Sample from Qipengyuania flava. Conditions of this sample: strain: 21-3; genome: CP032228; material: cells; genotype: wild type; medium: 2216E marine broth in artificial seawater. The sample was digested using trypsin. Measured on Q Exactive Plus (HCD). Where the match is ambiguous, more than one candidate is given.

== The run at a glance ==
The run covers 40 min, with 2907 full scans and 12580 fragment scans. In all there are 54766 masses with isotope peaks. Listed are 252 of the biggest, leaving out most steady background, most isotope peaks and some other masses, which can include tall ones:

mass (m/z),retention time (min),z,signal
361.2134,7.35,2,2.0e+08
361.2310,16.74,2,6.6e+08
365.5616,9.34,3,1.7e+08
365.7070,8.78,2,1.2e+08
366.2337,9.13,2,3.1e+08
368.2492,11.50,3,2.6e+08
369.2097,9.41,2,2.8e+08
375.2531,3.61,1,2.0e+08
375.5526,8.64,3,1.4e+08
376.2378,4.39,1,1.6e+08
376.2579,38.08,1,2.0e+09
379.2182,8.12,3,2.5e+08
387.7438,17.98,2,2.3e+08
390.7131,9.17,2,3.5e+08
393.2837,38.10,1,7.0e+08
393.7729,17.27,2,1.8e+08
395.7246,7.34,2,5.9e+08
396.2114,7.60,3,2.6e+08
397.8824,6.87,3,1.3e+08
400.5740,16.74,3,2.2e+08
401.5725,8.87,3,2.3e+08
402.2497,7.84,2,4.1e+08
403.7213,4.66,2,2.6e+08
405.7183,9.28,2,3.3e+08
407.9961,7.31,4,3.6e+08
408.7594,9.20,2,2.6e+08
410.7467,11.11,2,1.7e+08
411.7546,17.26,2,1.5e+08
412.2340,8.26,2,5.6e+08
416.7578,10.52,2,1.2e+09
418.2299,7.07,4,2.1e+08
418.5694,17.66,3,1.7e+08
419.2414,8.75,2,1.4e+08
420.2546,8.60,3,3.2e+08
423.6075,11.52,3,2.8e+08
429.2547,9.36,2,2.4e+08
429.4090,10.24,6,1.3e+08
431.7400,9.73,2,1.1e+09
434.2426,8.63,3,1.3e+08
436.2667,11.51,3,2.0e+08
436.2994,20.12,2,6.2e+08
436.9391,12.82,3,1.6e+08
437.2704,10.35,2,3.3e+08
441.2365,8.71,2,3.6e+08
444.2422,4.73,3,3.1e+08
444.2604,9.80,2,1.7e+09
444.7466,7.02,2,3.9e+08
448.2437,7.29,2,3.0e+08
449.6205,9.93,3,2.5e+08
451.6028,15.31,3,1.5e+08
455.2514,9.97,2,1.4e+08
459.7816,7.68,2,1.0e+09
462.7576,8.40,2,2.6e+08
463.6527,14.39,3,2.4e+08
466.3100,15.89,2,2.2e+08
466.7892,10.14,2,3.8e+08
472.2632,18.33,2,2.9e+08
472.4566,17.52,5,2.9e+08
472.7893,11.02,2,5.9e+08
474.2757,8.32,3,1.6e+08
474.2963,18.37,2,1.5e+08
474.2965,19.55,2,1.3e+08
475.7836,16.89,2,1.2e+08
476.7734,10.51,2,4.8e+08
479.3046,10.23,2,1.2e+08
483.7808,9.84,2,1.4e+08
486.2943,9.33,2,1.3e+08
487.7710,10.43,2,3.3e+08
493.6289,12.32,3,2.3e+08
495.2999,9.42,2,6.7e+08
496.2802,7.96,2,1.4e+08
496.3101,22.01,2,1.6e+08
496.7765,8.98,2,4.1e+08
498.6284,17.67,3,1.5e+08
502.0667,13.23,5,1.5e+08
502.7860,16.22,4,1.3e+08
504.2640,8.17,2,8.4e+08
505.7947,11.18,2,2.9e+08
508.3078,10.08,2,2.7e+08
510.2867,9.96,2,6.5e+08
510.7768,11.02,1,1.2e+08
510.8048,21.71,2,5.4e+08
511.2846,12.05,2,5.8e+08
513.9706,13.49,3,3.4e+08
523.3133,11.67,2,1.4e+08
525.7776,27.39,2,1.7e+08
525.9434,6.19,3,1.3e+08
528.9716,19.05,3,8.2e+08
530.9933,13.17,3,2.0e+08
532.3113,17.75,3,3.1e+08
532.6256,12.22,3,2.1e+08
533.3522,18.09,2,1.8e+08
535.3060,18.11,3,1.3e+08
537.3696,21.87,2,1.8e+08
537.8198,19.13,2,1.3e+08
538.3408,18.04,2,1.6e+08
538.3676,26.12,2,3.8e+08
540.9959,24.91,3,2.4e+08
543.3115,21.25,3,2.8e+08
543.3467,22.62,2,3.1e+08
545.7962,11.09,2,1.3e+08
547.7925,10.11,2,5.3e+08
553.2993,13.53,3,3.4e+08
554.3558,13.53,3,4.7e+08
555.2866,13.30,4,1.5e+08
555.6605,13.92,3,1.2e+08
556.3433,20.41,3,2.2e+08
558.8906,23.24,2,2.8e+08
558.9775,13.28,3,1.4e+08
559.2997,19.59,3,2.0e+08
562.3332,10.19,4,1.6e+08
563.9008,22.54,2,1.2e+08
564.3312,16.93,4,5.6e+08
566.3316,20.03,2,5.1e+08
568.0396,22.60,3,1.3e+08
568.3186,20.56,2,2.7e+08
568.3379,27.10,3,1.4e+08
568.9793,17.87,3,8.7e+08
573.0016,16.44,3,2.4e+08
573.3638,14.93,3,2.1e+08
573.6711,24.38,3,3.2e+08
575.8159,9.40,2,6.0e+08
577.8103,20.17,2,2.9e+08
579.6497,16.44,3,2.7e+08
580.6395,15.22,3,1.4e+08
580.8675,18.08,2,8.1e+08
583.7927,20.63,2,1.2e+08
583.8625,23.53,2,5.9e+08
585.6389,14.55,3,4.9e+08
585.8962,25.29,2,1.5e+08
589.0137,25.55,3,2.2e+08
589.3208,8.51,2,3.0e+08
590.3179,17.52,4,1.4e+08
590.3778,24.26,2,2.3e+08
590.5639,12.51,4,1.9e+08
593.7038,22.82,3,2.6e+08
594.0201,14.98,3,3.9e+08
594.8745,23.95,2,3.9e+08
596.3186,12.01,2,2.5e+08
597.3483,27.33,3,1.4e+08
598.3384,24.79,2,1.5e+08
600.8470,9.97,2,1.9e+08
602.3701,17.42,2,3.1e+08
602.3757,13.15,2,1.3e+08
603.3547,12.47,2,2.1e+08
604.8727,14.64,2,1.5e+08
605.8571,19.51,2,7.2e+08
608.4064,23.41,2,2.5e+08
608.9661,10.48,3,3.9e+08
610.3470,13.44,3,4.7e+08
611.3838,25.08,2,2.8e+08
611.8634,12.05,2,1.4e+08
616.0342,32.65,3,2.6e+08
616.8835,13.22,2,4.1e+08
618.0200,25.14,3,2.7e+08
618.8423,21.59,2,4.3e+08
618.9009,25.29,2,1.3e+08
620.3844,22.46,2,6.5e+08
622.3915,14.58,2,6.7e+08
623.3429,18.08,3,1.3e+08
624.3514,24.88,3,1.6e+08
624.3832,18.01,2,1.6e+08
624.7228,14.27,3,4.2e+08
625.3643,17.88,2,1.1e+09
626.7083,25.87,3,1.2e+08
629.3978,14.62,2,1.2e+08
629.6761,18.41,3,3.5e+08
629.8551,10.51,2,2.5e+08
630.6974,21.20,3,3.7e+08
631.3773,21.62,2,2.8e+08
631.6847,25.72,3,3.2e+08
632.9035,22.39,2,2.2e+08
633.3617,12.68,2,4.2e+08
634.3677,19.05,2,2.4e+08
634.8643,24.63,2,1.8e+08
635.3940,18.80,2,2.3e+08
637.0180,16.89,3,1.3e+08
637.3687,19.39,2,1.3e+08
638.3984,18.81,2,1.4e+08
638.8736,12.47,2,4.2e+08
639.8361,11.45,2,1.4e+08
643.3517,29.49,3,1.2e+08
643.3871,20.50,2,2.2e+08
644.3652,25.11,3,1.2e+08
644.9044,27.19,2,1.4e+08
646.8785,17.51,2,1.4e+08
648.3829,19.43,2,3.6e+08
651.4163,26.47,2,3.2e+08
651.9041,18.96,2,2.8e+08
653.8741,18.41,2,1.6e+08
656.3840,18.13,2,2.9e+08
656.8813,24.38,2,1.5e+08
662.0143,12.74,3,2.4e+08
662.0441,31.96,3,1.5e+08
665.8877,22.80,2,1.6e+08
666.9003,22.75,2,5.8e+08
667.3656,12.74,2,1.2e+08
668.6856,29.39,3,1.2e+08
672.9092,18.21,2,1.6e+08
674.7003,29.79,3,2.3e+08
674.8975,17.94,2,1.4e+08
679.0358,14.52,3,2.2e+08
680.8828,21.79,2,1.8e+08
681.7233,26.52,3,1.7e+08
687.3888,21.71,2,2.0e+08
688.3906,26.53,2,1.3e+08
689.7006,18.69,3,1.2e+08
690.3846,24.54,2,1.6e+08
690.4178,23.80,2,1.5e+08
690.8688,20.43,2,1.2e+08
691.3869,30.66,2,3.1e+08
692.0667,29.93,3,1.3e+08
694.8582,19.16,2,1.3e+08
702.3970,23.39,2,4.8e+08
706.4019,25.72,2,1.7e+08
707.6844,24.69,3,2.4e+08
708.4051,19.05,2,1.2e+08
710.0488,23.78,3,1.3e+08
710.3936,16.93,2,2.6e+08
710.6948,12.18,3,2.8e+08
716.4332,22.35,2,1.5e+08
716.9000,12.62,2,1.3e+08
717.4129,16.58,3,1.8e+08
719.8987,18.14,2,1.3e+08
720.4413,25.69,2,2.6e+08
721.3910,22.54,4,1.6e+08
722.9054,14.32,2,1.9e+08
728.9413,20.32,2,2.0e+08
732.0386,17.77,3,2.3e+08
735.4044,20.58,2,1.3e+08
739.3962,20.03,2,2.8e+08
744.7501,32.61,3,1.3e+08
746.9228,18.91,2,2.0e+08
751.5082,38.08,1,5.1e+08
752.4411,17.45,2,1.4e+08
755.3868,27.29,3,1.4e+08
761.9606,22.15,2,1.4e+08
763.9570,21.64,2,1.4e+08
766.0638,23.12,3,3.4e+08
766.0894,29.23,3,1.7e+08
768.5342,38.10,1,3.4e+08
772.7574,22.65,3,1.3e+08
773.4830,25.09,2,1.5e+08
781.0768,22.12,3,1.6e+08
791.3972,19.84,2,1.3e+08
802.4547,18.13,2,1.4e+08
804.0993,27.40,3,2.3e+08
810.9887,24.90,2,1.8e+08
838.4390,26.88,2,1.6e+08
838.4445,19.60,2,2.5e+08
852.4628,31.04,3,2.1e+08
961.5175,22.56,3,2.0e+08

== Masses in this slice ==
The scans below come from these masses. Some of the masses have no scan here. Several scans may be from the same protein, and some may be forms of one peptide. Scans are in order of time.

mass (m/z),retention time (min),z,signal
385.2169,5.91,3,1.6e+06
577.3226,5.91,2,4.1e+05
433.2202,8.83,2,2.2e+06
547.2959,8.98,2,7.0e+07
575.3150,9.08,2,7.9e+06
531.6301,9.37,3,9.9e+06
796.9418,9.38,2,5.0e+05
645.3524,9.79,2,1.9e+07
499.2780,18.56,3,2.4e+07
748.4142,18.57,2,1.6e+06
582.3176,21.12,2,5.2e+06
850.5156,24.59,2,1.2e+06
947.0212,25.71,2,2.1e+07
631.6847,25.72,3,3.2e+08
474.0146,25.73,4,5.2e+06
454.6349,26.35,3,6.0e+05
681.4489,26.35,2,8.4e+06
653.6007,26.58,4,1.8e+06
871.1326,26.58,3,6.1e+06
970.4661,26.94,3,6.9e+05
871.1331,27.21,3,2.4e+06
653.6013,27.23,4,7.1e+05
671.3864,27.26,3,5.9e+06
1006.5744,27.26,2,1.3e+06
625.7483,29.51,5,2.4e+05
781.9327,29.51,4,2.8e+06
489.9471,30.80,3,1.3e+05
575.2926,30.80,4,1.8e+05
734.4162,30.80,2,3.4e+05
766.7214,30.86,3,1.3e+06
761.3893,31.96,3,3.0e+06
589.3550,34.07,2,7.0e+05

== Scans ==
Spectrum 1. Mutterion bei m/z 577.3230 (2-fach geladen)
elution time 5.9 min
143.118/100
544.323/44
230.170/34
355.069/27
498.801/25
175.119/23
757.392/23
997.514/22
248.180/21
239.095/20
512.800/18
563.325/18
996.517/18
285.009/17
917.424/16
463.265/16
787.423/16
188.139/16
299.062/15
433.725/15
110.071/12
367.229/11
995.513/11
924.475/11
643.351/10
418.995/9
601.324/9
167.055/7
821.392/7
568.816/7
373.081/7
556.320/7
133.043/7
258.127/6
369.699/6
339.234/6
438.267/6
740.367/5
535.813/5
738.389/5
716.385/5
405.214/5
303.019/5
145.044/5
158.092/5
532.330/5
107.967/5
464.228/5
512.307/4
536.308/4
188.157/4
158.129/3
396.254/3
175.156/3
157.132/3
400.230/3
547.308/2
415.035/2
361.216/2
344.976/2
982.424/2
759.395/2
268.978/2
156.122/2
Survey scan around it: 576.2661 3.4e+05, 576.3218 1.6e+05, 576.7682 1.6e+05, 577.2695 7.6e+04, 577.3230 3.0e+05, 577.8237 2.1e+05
First choice: [+229.1629]-HAYHAGIR (0.99)
Explained peaks: 110.071: imm. H, 158.092: y1-NH3+, 175.119: y1+, 230.170: whole tag, 339.234: a1+, 367.229: b1+, 369.699: b4++, 405.214: b5++, 433.725: b6++, 438.267: b2+, 568.816: precursor-NH3++, 601.324: b3+, 716.385: y6+, 738.389: b4+, 787.423: y7+

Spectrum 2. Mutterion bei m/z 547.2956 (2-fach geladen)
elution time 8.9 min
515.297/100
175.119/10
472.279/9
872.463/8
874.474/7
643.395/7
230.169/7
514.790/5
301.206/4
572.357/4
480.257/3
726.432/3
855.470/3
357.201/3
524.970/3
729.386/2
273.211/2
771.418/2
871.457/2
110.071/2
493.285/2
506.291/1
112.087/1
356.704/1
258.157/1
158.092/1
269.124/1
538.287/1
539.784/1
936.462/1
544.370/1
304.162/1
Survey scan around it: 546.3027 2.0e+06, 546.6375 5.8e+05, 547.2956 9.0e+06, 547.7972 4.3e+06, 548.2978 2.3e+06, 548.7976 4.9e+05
First choice: [+229.1629]-ALGTAM[+15.9949]ER (0.85); or other (0.15)
Explained peaks: 112.087: imm. R-NH3, 158.092: y1-NH3+, 175.119: y1+, 230.169: whole tag, 273.211: a1+, 301.206: b1+, 304.162: y2+, 515.297: precursor-CH4SO++, 538.287: precursor-H2O++, 572.357: b4+, 643.395: b5+, 726.432: b6-CH4SO+, 729.386: y7-CH4SO+, 855.470: b7-CH4SO+

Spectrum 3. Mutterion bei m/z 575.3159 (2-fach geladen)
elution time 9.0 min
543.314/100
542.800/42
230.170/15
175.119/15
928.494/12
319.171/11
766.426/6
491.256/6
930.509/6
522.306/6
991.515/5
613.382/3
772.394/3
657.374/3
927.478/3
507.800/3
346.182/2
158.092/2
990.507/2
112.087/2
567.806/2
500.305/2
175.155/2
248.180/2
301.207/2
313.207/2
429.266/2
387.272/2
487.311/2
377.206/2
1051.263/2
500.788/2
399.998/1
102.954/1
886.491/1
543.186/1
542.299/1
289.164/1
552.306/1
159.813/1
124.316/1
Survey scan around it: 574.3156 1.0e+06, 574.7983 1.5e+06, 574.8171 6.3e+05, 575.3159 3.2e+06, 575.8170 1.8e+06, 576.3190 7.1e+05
First choice: [+229.1629]-AAQLTM[+15.9949]NR (0.75); or other (0.25)
Explained peaks: 112.087: imm. R-NH3, 158.092: y1-NH3+, 175.119: y1+, 230.170: whole tag, 289.164: y2+, 301.207: b1+, 500.305: b3+, 543.314: precursor-CH4SO++, 613.382: b4+

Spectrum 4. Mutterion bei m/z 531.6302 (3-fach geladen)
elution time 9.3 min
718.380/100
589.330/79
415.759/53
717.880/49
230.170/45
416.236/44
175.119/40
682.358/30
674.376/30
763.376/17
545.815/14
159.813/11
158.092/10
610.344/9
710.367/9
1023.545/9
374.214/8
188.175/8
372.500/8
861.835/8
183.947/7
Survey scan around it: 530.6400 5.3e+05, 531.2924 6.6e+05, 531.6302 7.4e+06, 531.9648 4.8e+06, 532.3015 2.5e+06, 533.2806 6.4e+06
First choice: [+229.1629]-ADGK[+229.1629]PYEQAR (0.99)
Explained peaks: 158.092: y1-NH3+, 175.119: y1+, 230.170: whole tag, 374.214: y3+, 415.759: b4++, 416.236: b2+, 545.815: b6++, 589.330: y8++, 610.344: b7++, 674.376: b8++, 763.376: y6+

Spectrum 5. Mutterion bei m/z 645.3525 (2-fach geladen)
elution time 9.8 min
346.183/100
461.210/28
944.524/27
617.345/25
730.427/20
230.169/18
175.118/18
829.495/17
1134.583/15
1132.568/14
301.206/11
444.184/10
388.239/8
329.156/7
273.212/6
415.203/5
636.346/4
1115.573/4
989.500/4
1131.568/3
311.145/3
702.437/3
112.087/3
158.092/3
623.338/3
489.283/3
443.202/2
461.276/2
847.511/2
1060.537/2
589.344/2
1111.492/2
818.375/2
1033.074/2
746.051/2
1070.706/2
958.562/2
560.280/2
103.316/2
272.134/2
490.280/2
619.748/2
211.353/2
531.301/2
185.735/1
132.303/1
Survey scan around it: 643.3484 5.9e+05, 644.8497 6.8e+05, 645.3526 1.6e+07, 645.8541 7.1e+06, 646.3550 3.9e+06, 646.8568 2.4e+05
First choice: [+229.1629]-ASTQIVN[+0.9840]GNR (0.99)
Explained peaks: 112.087: imm. R-NH3, 158.092: y1-NH3+, 175.118: y1+, 230.169: whole tag, 272.134: y2-NH3+, 273.212: a1+, 301.206: b1+, 329.156: y3-NH3+, 346.183: y3+, 388.239: b2+, 443.202: y4-H2O+, 444.184: y4-NH3+, 461.210: y4+, 489.283: b3+, 560.280: y5+, 617.345: b4+, 636.346: precursor-H2O++, 702.437: a5+, 730.427: b5+, 829.495: b6+, 944.524: b7+, 989.500: y9+, 1115.573: b9+

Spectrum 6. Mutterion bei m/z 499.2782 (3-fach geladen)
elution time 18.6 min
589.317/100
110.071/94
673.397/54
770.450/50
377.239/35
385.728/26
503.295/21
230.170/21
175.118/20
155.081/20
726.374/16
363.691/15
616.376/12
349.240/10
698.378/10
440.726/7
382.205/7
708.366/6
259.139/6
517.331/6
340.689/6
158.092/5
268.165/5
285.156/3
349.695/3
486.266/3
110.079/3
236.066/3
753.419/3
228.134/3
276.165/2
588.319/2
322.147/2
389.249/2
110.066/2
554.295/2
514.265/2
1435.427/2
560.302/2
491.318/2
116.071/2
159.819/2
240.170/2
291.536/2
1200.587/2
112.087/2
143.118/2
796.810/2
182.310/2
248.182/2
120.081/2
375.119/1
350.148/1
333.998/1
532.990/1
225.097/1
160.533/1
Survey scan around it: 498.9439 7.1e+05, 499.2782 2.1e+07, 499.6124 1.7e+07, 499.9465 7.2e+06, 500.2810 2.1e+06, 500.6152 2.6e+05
First choice: [+229.1629]-FPDHPGINLTR (0.99)
Explained peaks: 110.071: imm. H, 112.087: imm. R-NH3, 120.081: imm. F, 155.081: internal-PG, 158.092: y1-NH3+, 175.118: y1+, 228.134: internal-IN, 230.170: whole tag, 259.139: y2-NH3+, 268.165: internal-PGI, 276.165: y2+, 285.156: internal-GIN, 349.240: a1+, 350.148: internal-PDH, 363.691: b4++, 377.239: b1+, 382.205: internal-PGIN, 385.728: y7++, 389.249: y3+, 440.726: b6++, 486.266: y4-NH3+, 503.295: y4+, 554.295: b8++, 560.302: y10++, 589.317: b3+, 616.376: y5+, 673.397: y6+, 698.378: a4+, 708.366: b4-H2O+, 726.374: b4+, 753.419: y7-NH3+, 770.450: y7+

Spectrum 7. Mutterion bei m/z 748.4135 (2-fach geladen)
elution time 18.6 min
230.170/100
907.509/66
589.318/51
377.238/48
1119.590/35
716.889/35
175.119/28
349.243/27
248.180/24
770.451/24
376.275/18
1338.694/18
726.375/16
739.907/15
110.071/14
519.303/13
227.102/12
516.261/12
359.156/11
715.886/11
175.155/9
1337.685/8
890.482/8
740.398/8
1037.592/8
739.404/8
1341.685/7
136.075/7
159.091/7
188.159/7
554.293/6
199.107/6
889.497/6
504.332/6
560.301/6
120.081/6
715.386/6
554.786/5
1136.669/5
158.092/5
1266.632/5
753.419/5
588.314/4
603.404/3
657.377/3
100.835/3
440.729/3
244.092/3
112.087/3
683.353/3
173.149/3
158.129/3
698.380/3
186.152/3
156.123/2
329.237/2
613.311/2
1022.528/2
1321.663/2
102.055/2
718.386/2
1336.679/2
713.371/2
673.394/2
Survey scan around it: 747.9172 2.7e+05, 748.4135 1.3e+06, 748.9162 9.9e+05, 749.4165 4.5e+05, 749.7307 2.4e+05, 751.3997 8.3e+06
Same neutral mass as scan 6, in a different charge state and at about the same time. Shared peaks include scan 6's b3+, b4+, b6++, b8++, y1+, y6+, y7+ and y10++.
First choice: [+229.1629]-FPDHPGINLTR (0.99)
Explained peaks: 110.071: imm. H, 112.087: imm. R-NH3, 120.081: imm. F, 158.092: y1-NH3+, 175.119: y1+, 230.170: whole tag, 349.243: a1+, 377.238: b1+, 440.729: b6++, 554.293: b8++, 560.301: y10++, 589.318: b3+, 673.394: y6+, 698.380: a4+, 726.375: b4+, 739.404: precursor-H2O++, 753.419: y7-NH3+, 770.451: y7+, 889.497: y8-H2O+, 890.482: y8-NH3+, 907.509: y8+, 1022.528: y9+, 1119.590: y10+

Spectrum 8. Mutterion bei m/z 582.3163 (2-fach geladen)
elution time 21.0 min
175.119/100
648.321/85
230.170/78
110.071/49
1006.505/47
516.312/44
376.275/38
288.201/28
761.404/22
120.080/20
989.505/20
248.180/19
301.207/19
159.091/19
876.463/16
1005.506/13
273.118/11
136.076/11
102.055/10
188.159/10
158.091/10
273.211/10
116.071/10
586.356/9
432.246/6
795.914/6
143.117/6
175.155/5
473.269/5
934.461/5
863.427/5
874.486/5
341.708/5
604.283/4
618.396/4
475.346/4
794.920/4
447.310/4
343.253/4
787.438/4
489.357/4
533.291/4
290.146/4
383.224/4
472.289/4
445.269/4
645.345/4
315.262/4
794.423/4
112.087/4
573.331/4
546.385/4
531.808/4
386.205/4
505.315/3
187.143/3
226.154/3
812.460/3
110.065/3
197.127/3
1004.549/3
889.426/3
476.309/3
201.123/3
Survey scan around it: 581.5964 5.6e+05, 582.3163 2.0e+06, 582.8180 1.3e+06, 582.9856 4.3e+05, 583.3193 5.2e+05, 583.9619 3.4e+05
First choice: [+229.1629]-AMTDILDR (0.99)
Explained peaks: 112.087: imm. R-NH3, 158.091: y1-NH3+, 175.119: y1+, 230.170: whole tag, 273.118: y2-NH3+, 273.211: a1+, 290.146: y2+, 301.207: b1+, 386.205: y3-NH3+, 432.246: b2+, 516.312: y4+, 533.291: b3+, 648.321: b4+, 761.404: b5+, 863.427: y7+, 874.486: b6+, 989.505: b7+

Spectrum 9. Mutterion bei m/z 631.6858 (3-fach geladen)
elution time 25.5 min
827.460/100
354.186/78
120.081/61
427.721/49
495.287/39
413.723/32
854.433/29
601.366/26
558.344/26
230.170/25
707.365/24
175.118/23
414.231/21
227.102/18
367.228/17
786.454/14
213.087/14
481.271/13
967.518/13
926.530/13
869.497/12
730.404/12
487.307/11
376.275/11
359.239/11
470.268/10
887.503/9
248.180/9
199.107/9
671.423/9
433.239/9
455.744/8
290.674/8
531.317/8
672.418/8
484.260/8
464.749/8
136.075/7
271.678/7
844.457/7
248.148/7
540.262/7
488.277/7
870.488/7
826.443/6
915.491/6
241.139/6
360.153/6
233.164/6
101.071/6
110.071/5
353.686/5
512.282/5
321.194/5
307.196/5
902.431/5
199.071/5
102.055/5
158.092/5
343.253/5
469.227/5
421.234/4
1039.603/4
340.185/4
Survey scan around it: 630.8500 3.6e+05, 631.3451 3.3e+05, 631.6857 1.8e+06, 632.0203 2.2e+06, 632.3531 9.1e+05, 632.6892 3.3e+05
First choice: [+229.1629]-HQPDFIVPEIEAIR (0.99)
Explained peaks: 101.071: imm. Q, 102.055: imm. E, 110.071: imm. H, 120.081: imm. F, 158.092: y1-NH3+, 175.118: y1+, 199.107: internal-PE-CO, 213.087: internal-PD, 227.102: internal-PE, 230.170: whole tag, 248.148: b2++, 340.185: internal-PEI, 354.186: b4++, 359.239: y3+, 360.153: internal-PDF, 367.228: b1+, 414.231: y7++, 427.721: b5++, 469.227: internal-PEIE, 470.268: y4-H2O+, 484.260: b6++, 488.277: y4+, 495.287: b2+, 540.262: internal-PEIEA, 601.366: y5+, 707.365: b4+, 730.404: y6+, 826.443: a5+, 827.460: y7+, 854.433: b5+, 926.530: y8+, 967.518: b6+, 1039.603: y9+

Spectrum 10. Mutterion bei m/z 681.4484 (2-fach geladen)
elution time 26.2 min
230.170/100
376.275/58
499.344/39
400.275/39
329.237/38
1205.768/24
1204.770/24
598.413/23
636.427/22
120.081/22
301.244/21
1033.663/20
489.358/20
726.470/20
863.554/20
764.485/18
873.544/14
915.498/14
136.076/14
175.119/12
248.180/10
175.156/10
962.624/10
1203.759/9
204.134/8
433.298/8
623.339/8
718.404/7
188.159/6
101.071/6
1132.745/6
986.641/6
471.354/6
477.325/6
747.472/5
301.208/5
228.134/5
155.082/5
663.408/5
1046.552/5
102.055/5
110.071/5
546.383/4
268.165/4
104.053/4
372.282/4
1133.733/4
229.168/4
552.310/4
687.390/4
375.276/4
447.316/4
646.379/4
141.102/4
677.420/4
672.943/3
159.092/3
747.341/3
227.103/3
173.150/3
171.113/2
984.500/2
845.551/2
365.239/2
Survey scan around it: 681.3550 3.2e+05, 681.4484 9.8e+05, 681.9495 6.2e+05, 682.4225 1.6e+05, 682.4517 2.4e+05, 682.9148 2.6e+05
First choice: [+229.1629]-VAVVQFIK[+229.1629] (0.99)
Explained peaks: 101.071: imm. Q, 120.081: imm. F, 171.113: internal-AV, 228.134: internal-VQ, 230.170: whole tag, 301.244: a1+, 329.237: b1+, 372.282: a2+, 376.275: y1+, 400.275: b2+, 471.354: a3+, 489.358: y2+, 499.344: b3+, 598.413: b4+, 636.427: y3+, 672.943: precursor-NH3++, 726.470: b5+, 764.485: y4+, 863.554: y5+, 873.544: b6+, 962.624: y6+, 1033.663: y7+

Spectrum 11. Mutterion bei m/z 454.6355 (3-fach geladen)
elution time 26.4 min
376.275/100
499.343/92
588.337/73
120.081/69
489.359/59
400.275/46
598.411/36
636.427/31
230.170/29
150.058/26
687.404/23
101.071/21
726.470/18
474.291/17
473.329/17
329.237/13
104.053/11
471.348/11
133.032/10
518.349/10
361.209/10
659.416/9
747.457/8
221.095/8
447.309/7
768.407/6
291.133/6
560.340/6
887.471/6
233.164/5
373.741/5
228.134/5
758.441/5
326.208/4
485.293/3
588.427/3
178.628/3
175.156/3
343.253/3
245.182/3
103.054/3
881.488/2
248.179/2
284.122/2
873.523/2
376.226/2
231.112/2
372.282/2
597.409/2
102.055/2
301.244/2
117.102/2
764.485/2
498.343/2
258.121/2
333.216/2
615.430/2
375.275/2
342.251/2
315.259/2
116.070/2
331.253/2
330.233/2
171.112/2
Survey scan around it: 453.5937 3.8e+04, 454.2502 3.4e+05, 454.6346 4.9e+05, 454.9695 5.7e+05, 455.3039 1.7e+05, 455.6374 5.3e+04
The same neutral mass as scan 10, in a different charge state and at about the same time. Recurring here: that scan's b2+, b3+, b4+, b5+, y1+, y2+, y3+ and y4+.
First choice: [+229.1629]-VAVVQFIK[+229.1629] (0.99)
Explained peaks: 101.071: imm. Q, 120.081: imm. F, 171.112: internal-AV, 228.134: internal-VQ, 230.170: whole tag, 245.182: y2++, 301.244: a1+, 329.237: b1+, 372.282: a2+, 376.275: y1+, 400.275: b2+, 471.348: a3+, 489.359: y2+, 499.343: b3+, 598.411: b4+, 636.427: y3+, 726.470: b5+, 747.457: y4-NH3+, 764.485: y4+

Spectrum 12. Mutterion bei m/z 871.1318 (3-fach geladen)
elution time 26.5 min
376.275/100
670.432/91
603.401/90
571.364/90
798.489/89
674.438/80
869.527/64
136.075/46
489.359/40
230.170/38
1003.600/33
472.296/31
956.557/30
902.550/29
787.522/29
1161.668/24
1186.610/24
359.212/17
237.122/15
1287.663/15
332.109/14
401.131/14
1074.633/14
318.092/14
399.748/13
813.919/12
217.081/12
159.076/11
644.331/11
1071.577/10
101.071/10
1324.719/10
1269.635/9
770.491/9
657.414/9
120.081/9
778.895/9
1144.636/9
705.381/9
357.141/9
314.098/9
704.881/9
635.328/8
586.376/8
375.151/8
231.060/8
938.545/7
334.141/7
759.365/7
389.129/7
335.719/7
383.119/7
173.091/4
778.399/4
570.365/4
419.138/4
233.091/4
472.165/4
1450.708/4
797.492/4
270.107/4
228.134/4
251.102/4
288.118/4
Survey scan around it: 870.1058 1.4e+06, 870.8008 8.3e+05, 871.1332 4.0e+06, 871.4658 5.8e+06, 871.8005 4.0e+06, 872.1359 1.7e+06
First choice: [+229.1629]-ELVVQASN[+0.9840]DTYSATDLANLK[+229.1629] (0.99)
Explained peaks: 101.071: imm. Q, 136.075: imm. Y, 159.076: internal-AS, 173.091: internal-AT, 217.081: internal-DT, 228.134: internal-VQ, 230.170: whole tag, 231.060: internal-N[+0.9840]D, 233.091: internal-YS-H2O, 251.102: internal-YS, 270.107: internal-ATD-H2O, 288.118: internal-ATD, 314.098: internal-N[+0.9840]DT-H2O, 318.092: internal-SN[+0.9840]D, 332.109: internal-N[+0.9840]DT, 359.212: b1+, 375.151: internal-SATD, 376.275: y1+, 389.129: internal-ASN[+0.9840]D, 419.138: internal-SN[+0.9840]DT, 472.296: b2+, 489.359: y2+, 571.364: b3+, 586.376: y3-NH3+, 603.401: y3+, 657.414: y4-NH3+, 670.432: b4+, 674.438: y4+, 704.881: y11-NH3++, 705.381: y11-NH3++ isotope, 770.491: y5-NH3+, 787.522: y5+, 798.489: b5+, 869.527: b6+, 902.550: y6+, 938.545: b7-H2O+, 956.557: b7+, 1003.600: y7+, 1071.577: b8+, 1074.633: y8+, 1144.636: y9-NH3+, 1161.668: y9+, 1186.610: b9+, 1287.663: b10+, 1324.719: y10+

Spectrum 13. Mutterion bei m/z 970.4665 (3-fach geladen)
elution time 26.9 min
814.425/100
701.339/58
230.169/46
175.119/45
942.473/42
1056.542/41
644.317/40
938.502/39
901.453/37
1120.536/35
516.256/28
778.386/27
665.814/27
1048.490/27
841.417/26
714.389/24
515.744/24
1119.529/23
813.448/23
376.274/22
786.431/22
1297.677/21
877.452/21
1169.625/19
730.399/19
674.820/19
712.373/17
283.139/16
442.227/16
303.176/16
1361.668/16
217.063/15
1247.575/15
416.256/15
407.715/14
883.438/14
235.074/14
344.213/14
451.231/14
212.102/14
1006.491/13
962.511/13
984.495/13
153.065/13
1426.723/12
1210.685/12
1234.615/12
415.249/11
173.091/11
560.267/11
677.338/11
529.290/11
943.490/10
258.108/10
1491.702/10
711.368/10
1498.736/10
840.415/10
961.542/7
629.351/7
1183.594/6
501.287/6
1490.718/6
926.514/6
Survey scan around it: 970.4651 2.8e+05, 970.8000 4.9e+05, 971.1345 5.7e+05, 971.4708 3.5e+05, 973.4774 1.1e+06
First choice: [+229.1629]-NANDGISM[+15.9949]AQTAEGALNEVTNM[+15.9949]LQR (0.99)
Explained peaks: 173.091: internal-TA, 175.119: y1+, 217.063: internal-SM[+15.9949]-H2O, 230.169: whole tag, 235.074: internal-SM[+15.9949], 258.108: internal-AEG, 303.176: y2+, 344.213: b1+, 415.249: b2+, 416.256: y3+, 529.290: b3+, 644.317: b4+, 677.338: y5+, 701.339: b5+, 714.389: y6-CH4SO+, 778.386: y6+, 786.431: a6+, 814.425: b6+, 877.452: y7+, 883.438: b7-H2O+, 901.453: b7+, 984.495: b8-CH4SO+, 1006.491: y8+, 1048.490: b8+, 1056.542: y9-CH4SO+, 1119.529: b9+, 1120.536: y9+, 1169.625: y10-CH4SO+, 1247.575: b10+, 1297.677: y12-CH4SO+, 1361.668: y12+, 1426.723: y13-CH4SO+, 1490.718: y13+

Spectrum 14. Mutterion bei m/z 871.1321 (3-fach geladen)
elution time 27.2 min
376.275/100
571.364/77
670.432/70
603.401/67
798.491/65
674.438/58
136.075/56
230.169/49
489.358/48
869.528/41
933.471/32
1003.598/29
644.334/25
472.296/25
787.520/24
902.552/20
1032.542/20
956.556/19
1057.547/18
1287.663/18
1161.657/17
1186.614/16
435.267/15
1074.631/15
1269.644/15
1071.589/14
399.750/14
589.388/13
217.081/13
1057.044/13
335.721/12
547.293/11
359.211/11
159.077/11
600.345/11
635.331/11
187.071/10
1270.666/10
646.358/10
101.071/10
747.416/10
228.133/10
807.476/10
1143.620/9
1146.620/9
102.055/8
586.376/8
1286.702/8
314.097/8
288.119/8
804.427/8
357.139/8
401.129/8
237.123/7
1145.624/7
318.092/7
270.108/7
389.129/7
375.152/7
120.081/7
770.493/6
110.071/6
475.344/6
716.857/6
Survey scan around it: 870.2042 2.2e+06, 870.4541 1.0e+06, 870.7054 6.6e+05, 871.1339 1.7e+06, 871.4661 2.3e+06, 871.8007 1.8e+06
The same precursor as scan 12. Shared peaks include scan 12's y2+, y3+, y4+, y5+, y6+, y7+, y8+ and y9+.
First choice: [+229.1629]-ELVVQASN[+0.9840]DTYSATDLANLK[+229.1629] (0.99)
Explained peaks: 101.071: imm. Q, 102.055: imm. E, 136.075: imm. Y, 159.077: internal-AS, 217.081: internal-DT, 228.133: internal-VQ, 230.169: whole tag, 270.108: internal-ATD-H2O, 288.119: internal-ATD, 318.092: internal-SN[+0.9840]D, 359.211: b1+, 375.152: internal-SATD, 376.275: y1+, 389.129: internal-ASN[+0.9840]D, 472.296: b2+, 489.358: y2+, 571.364: b3+, 586.376: y3-NH3+, 603.401: y3+, 670.432: b4+, 674.438: y4+, 770.493: y5-NH3+, 787.520: y5+, 798.491: b5+, 869.528: b6+, 902.552: y6+, 956.556: b7+, 1003.598: y7+, 1071.589: b8+, 1074.631: y8+, 1161.657: y9+, 1186.614: b9+, 1269.644: b10-H2O+, 1287.663: b10+

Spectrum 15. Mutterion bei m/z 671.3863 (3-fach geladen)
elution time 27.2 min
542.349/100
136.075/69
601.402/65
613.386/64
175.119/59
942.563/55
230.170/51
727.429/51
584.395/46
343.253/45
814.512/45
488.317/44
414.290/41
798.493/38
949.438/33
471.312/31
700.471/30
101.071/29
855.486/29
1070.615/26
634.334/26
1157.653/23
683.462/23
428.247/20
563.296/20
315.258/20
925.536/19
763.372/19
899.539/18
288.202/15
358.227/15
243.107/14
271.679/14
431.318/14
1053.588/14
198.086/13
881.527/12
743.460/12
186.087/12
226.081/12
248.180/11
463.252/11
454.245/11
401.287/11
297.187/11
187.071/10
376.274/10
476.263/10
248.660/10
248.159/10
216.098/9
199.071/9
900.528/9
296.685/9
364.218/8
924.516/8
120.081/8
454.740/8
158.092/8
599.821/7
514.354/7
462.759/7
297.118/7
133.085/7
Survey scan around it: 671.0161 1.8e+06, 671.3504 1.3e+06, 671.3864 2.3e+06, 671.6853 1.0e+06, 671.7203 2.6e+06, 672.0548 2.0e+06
First choice: [+229.1629]-LAQANQSQQNVLSLLR (0.99)
Explained peaks: 101.071: imm. Q, 158.092: y1-NH3+, 175.119: y1+, 186.087: internal-AN, 198.086: internal-QS-H2O, 216.098: internal-QS, 230.170: whole tag, 243.107: internal-NQ, 288.202: y2+, 315.258: a1+, 343.253: b1+, 401.287: y3+, 414.290: b2+, 488.317: y4+, 514.354: a3+, 542.349: b3+, 601.402: y5+, 613.386: b4+, 700.471: y6+, 727.429: b5+, 814.512: y7+, 855.486: b6+, 924.516: b7-H2O+, 925.536: y8-NH3+, 942.563: y8+, 1157.653: y10+

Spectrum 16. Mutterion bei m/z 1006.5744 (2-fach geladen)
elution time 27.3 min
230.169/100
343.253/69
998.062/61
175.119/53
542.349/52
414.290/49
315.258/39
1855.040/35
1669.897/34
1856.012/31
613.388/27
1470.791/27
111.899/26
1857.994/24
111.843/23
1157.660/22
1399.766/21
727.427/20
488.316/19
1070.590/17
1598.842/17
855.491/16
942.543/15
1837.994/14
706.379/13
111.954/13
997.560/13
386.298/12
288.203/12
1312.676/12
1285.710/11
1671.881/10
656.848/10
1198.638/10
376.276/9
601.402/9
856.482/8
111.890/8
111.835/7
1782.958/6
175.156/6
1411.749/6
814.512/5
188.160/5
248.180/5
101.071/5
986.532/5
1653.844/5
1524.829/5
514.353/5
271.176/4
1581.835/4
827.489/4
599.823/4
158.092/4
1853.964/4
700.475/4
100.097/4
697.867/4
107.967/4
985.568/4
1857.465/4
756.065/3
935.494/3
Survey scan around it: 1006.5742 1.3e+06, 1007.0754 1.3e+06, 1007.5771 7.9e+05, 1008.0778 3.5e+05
The same neutral mass as scan 15, in a different charge state and at about the same time. Recurring here: that scan's b6+, y1+, y2+, y4+, y5+, y6+, y7+ and y10+.
First choice: [+229.1629]-LAQANQSQQNVLSLLR (0.99)
Explained peaks: 101.071: imm. Q, 158.092: y1-NH3+, 175.119: y1+, 230.169: whole tag, 271.176: y2-NH3+, 288.203: y2+, 315.258: a1+, 343.253: b1+, 386.298: a2+, 414.290: b2+, 488.316: y4+, 514.353: a3+, 542.349: b3+, 601.402: y5+, 613.388: b4+, 700.475: y6+, 727.427: b5+, 814.512: y7+, 827.489: a6+, 855.491: b6+, 997.560: precursor-H2O++, 998.062: precursor-NH3++, 1070.590: b8+, 1157.660: y10+, 1198.638: b9+, 1285.710: y11+, 1312.676: b10+, 1399.766: y12+, 1411.749: b11+, 1470.791: y13+, 1524.829: b12+, 1581.835: y14-NH3+, 1598.842: y14+, 1669.897: y15+

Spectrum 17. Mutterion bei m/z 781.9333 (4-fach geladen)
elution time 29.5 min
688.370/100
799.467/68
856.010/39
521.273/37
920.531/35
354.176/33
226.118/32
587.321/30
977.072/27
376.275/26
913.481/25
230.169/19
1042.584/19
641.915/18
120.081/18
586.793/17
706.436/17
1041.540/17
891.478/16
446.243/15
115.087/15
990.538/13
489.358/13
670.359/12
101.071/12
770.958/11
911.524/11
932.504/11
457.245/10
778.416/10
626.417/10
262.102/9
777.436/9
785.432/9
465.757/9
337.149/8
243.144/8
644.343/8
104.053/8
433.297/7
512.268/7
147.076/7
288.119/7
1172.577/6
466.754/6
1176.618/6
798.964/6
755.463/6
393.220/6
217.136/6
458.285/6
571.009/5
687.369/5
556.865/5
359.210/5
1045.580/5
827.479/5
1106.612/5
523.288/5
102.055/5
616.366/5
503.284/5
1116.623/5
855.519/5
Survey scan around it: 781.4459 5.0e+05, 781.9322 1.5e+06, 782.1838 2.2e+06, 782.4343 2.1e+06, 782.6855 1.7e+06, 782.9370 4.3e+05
First choice: [+229.1629]-EVETPQQMLELGEEGLK[+229.1629]EHIK[+229.1629] (0.99)
Explained peaks: 101.071: imm. Q, 102.055: imm. E, 104.053: imm. M, 226.118: internal-PQ, 230.169: whole tag, 354.176: internal-PQQ, 359.210: b1+, 376.275: y1+, 458.285: b2+, 489.358: y2+, 556.865: y5++, 571.009: y11+++, 587.321: b3+, 626.417: y3+, 641.915: y7++, 670.359: b4-H2O+, 688.370: b4+, 706.436: y8++, 755.463: y4+, 770.958: y9++, 777.436: precursor-H2O++++, 799.467: y10++, 856.010: y11++, 911.524: y12-H2O++, 913.481: b6+, 920.531: y12++, 977.072: y13++, 1041.540: b7+, 1042.584: y14++, 1106.612: y15++, 1172.577: b8+, 1176.618: b17-H2O++

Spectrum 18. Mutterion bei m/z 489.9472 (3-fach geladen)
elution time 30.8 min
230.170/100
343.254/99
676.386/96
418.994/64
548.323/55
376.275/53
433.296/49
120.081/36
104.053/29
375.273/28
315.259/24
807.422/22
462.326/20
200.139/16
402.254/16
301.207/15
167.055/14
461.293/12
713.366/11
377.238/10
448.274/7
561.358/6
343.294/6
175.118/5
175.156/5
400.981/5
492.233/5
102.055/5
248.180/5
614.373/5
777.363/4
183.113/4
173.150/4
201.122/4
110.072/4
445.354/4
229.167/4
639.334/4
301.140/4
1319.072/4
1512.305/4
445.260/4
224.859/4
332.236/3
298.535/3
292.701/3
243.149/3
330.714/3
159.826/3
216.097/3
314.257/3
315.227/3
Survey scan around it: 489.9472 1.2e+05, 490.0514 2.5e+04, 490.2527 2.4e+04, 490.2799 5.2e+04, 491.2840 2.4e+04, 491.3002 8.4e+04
First choice: [+229.1629]-AFLDMLDGK[+229.1629] (0.99)
Explained peaks: 104.053: imm. M, 120.081: imm. F, 230.170: whole tag, 301.207: b1+, 376.275: y1+, 433.296: y2+, 448.274: b2+, 548.323: y3+, 561.358: b3+, 676.386: b4+, 807.422: b5+

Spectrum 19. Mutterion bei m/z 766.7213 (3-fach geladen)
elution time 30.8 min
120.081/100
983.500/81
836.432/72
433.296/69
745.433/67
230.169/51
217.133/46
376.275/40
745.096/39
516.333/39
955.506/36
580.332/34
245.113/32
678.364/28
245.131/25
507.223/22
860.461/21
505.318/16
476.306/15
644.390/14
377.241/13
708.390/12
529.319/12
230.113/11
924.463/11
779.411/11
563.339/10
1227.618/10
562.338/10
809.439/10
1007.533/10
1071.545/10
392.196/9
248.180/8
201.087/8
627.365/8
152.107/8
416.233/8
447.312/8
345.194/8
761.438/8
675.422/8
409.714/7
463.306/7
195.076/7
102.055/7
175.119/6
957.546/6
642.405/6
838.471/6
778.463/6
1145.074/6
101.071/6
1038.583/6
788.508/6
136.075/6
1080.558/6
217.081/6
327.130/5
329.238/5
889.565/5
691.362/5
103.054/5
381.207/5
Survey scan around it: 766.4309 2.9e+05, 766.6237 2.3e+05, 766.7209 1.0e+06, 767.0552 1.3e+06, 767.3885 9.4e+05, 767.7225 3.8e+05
First choice: [+229.1629]-FVSDTGFPFFDTQM[+15.9949]GK[+229.1629] (0.99)
Explained peaks: 101.071: imm. Q, 120.081: imm. F, 217.081: internal-DT, 230.113: internal-TQ, 230.169: whole tag, 376.275: y1+, 377.241: b1+, 392.196: internal-FPF, 433.296: y2+, 476.306: b2+, 507.223: internal-PFFD, 516.333: y3-CH4SO+, 563.339: b3+, 580.332: y3+, 644.390: y4-CH4SO+, 678.364: b4+, 691.362: y4-NH3+, 708.390: y4+, 779.411: b5+, 809.439: y5+, 836.432: b6+, 860.461: y6-CH4SO+, 924.463: y6+, 955.506: a7+, 983.500: b7+, 1007.533: y7-CH4SO+, 1080.558: b8+, 1227.618: b9+
Looks chimeric with: [+229.1629]-DALLTLLGEK[+229.1629] (2+, m/z 765.98): 416.233: b2+, 505.318: y2+, 529.319: b3+, 562.338: y3+, 642.405: b4+, 675.422: y4+, 788.508: y5+

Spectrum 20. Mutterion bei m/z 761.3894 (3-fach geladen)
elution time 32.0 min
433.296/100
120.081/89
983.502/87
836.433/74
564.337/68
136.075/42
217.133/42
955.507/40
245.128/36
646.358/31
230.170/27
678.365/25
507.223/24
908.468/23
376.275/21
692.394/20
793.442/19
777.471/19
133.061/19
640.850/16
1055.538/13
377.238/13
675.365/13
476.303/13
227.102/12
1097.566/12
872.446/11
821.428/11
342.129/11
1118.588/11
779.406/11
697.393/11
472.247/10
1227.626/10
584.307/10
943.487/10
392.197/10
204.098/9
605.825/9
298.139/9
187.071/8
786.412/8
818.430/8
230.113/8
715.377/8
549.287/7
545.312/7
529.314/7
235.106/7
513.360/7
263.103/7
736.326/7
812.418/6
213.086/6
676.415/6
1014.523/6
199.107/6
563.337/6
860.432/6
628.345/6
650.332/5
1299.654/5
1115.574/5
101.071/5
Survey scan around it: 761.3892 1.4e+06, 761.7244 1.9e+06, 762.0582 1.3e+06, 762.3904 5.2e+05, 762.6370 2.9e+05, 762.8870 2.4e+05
Against scan 19, the neutral mass is about 16.00 Da lighter. The peaks in common include that scan's b3+, b4+, b5+, b6+, b7+, b9+, y1+ and y2+. Shifted by that mass: that scan's y3+ to 564.337, y4+ to 692.394, y5+ to 793.442, y6+ to 908.468.
First choice: [+229.1629]-FVSDTGFPFFDTQMGK[+229.1629] (0.99)
Explained peaks: 101.071: imm. Q, 120.081: imm. F, 217.133: internal-FP-CO, 230.113: internal-TQ, 230.170: whole tag, 235.106: internal-FD-CO, 245.128: internal-FP, 263.103: internal-FD, 376.275: y1+, 377.238: b1+, 392.197: internal-FPF, 433.296: y2+, 476.303: b2+, 507.223: internal-PFFD, 563.337: b3+, 564.337: y3+, 650.332: y9++, 675.365: y4-NH3+, 678.365: b4+, 692.394: y4+, 736.326: internal-PFFDTQ, 779.406: b5+, 793.442: y5+, 818.430: b6-H2O+, 836.433: b6+, 908.468: y6+, 955.507: a7+, 983.502: b7+, 1055.538: y7+, 1227.626: b9+, 1299.654: y9+

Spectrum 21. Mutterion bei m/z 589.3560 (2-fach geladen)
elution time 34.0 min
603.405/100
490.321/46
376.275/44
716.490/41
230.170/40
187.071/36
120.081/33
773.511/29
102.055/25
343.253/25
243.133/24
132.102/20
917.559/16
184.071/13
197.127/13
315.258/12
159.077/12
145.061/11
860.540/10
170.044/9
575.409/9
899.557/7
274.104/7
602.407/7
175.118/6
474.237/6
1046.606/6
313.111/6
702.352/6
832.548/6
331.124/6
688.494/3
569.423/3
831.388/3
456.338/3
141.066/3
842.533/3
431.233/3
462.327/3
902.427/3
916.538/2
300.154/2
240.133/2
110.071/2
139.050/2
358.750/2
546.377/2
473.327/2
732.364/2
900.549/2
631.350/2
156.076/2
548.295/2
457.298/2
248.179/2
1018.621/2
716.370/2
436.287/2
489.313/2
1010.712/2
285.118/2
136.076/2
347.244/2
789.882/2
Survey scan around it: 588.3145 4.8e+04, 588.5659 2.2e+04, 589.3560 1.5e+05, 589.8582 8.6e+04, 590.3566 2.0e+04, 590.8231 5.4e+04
First choice: [+229.1629]-IFLLGSGEL (0.99)
Explained peaks: 102.055: imm. E, 120.081: imm. F, 132.102: y1+, 145.061: internal-GS, 159.077: internal-GE-CO, 187.071: internal-GE, 230.170: whole tag, 243.133: y2-H2O+, 274.104: internal-SGE, 300.154: y3-H2O+, 315.258: a1+, 331.124: internal-GSGE, 343.253: b1+, 462.327: a2+, 490.321: b2+, 575.409: a3+, 603.405: b3+, 688.494: a4+, 716.490: b4+, 773.511: b5+, 832.548: a6+, 842.533: b6-H2O+, 860.540: b6+, 899.557: b7-H2O+, 917.559: b7+, 1046.606: b8+

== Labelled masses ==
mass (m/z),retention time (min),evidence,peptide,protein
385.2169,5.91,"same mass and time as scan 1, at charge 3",[+229.1629]-HAYHAGIR,cobO
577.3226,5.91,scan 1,[+229.1629]-HAYHAGIR,cobO
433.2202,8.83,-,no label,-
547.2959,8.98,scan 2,[+229.1629]-ALGTAM[+15.9949]ER,fliC
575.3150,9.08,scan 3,[+229.1629]-AAQLTM[+15.9949]NR (uncertain),"purT, if the peptide is right"
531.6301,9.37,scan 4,[+229.1629]-ADGK[+229.1629]PYEQAR,DNA polymerase III subunit delta (A0A3T1CIU7)
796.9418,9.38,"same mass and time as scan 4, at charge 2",[+229.1629]-ADGK[+229.1629]PYEQAR,DNA polymerase III subunit delta (A0A3T1CIU7)
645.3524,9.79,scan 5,[+229.1629]-ASTQIVN[+0.9840]GNR,Acetolactate synthase large subunit (A0A222EVI6)
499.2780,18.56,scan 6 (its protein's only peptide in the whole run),[+229.1629]-FPDHPGINLTR,dgt (rests on one peptide)
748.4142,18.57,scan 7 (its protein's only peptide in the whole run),[+229.1629]-FPDHPGINLTR,dgt (rests on one peptide)
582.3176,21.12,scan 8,[+229.1629]-AMTDILDR,DNA polymerase III subunit delta (A0A3T1CIU7)
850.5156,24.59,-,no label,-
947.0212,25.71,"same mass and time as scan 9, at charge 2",[+229.1629]-HQPDFIVPEIEAIR,purT
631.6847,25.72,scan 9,[+229.1629]-HQPDFIVPEIEAIR,purT
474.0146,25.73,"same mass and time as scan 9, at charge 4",[+229.1629]-HQPDFIVPEIEAIR,purT
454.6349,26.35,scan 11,[+229.1629]-VAVVQFIK[+229.1629],cobO
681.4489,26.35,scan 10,[+229.1629]-VAVVQFIK[+229.1629],cobO
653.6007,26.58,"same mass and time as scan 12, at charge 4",[+229.1629]-ELVVQASN[+0.9840]DTYSATDLANLK[+229.1629],fliC
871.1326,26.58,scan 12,[+229.1629]-ELVVQASN[+0.9840]DTYSATDLANLK[+229.1629],fliC
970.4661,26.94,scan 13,[+229.1629]-NANDGISM[+15.9949]AQTAEGALNEVTNM[+15.9949]LQR,fliC
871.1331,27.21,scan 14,[+229.1629]-ELVVQASN[+0.9840]DTYSATDLANLK[+229.1629],fliC
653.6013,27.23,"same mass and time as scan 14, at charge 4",[+229.1629]-ELVVQASN[+0.9840]DTYSATDLANLK[+229.1629],fliC
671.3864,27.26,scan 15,[+229.1629]-LAQANQSQQNVLSLLR,fliC
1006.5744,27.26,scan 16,[+229.1629]-LAQANQSQQNVLSLLR,fliC
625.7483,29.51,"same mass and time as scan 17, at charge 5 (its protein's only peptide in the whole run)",[+229.1629]-EVETPQQMLELGEEGLK[+229.1629]EHIK[+229.1629],nth (rests on one peptide)
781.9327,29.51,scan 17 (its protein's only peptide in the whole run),[+229.1629]-EVETPQQMLELGEEGLK[+229.1629]EHIK[+229.1629],nth (rests on one peptide)
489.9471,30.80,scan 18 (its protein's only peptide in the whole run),[+229.1629]-AFLDMLDGK[+229.1629],Sensor domain-containing diguanylate cyclase (A0A5P6NEG4) (rests on one peptide)
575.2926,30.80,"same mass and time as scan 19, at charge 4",[+229.1629]-FVSDTGFPFFDTQM[+15.9949]GK[+229.1629],Acetolactate synthase large subunit (A0A222EVI6)
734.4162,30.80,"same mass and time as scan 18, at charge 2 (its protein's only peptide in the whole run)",[+229.1629]-AFLDMLDGK[+229.1629],Sensor domain-containing diguanylate cyclase (A0A5P6NEG4) (rests on one peptide)
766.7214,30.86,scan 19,[+229.1629]-FVSDTGFPFFDTQM[+15.9949]GK[+229.1629],Acetolactate synthase large subunit (A0A222EVI6)
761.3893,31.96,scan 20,[+229.1629]-FVSDTGFPFFDTQMGK[+229.1629],Acetolactate synthase large subunit (A0A222EVI6)
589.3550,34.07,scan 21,[+229.1629]-IFLLGSGEL,purT

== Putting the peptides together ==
- Scans 1, 10 and 11: 2 peptides of Corrinoid adenosyltransferase (cobO, A0A5P6N7I3, Qipengyuania flava). These scans cover residues 63-70 and 187-194 of its 201 residues.
- Scans 2, 12, 13, 14, 15 and 16: 4 peptides of Flagellin (fliC, A0A3T1CL27, Qipengyuania flava). These scans cover residues 23-30, 66-90, 93-112 and 260-275 of its 275 residues.
- Scans 4 and 8: 2 peptides of DNA polymerase III subunit delta (EKJ_17480, A0A3T1CIU7, Qipengyuania flava). These scans cover residues 78-87 and 217-224 of its 317 residues.
- Scans 5, 19 and 20: 2 peptides of Acetolactate synthase large subunit (D0Y83_08915, A0A222EVI6, Qipengyuania flava). These scans cover residues 124-133 and 219-234 of its 546 residues.
- Scans 9 and 21: 2 peptides of Formate-dependent phosphoribosylglycinamide formyltransferase (purT, A0A5P6N7W3, Qipengyuania flava). These scans cover residues 7-15 and 66-79 of its 386 residues. Scan 3 may belong here too.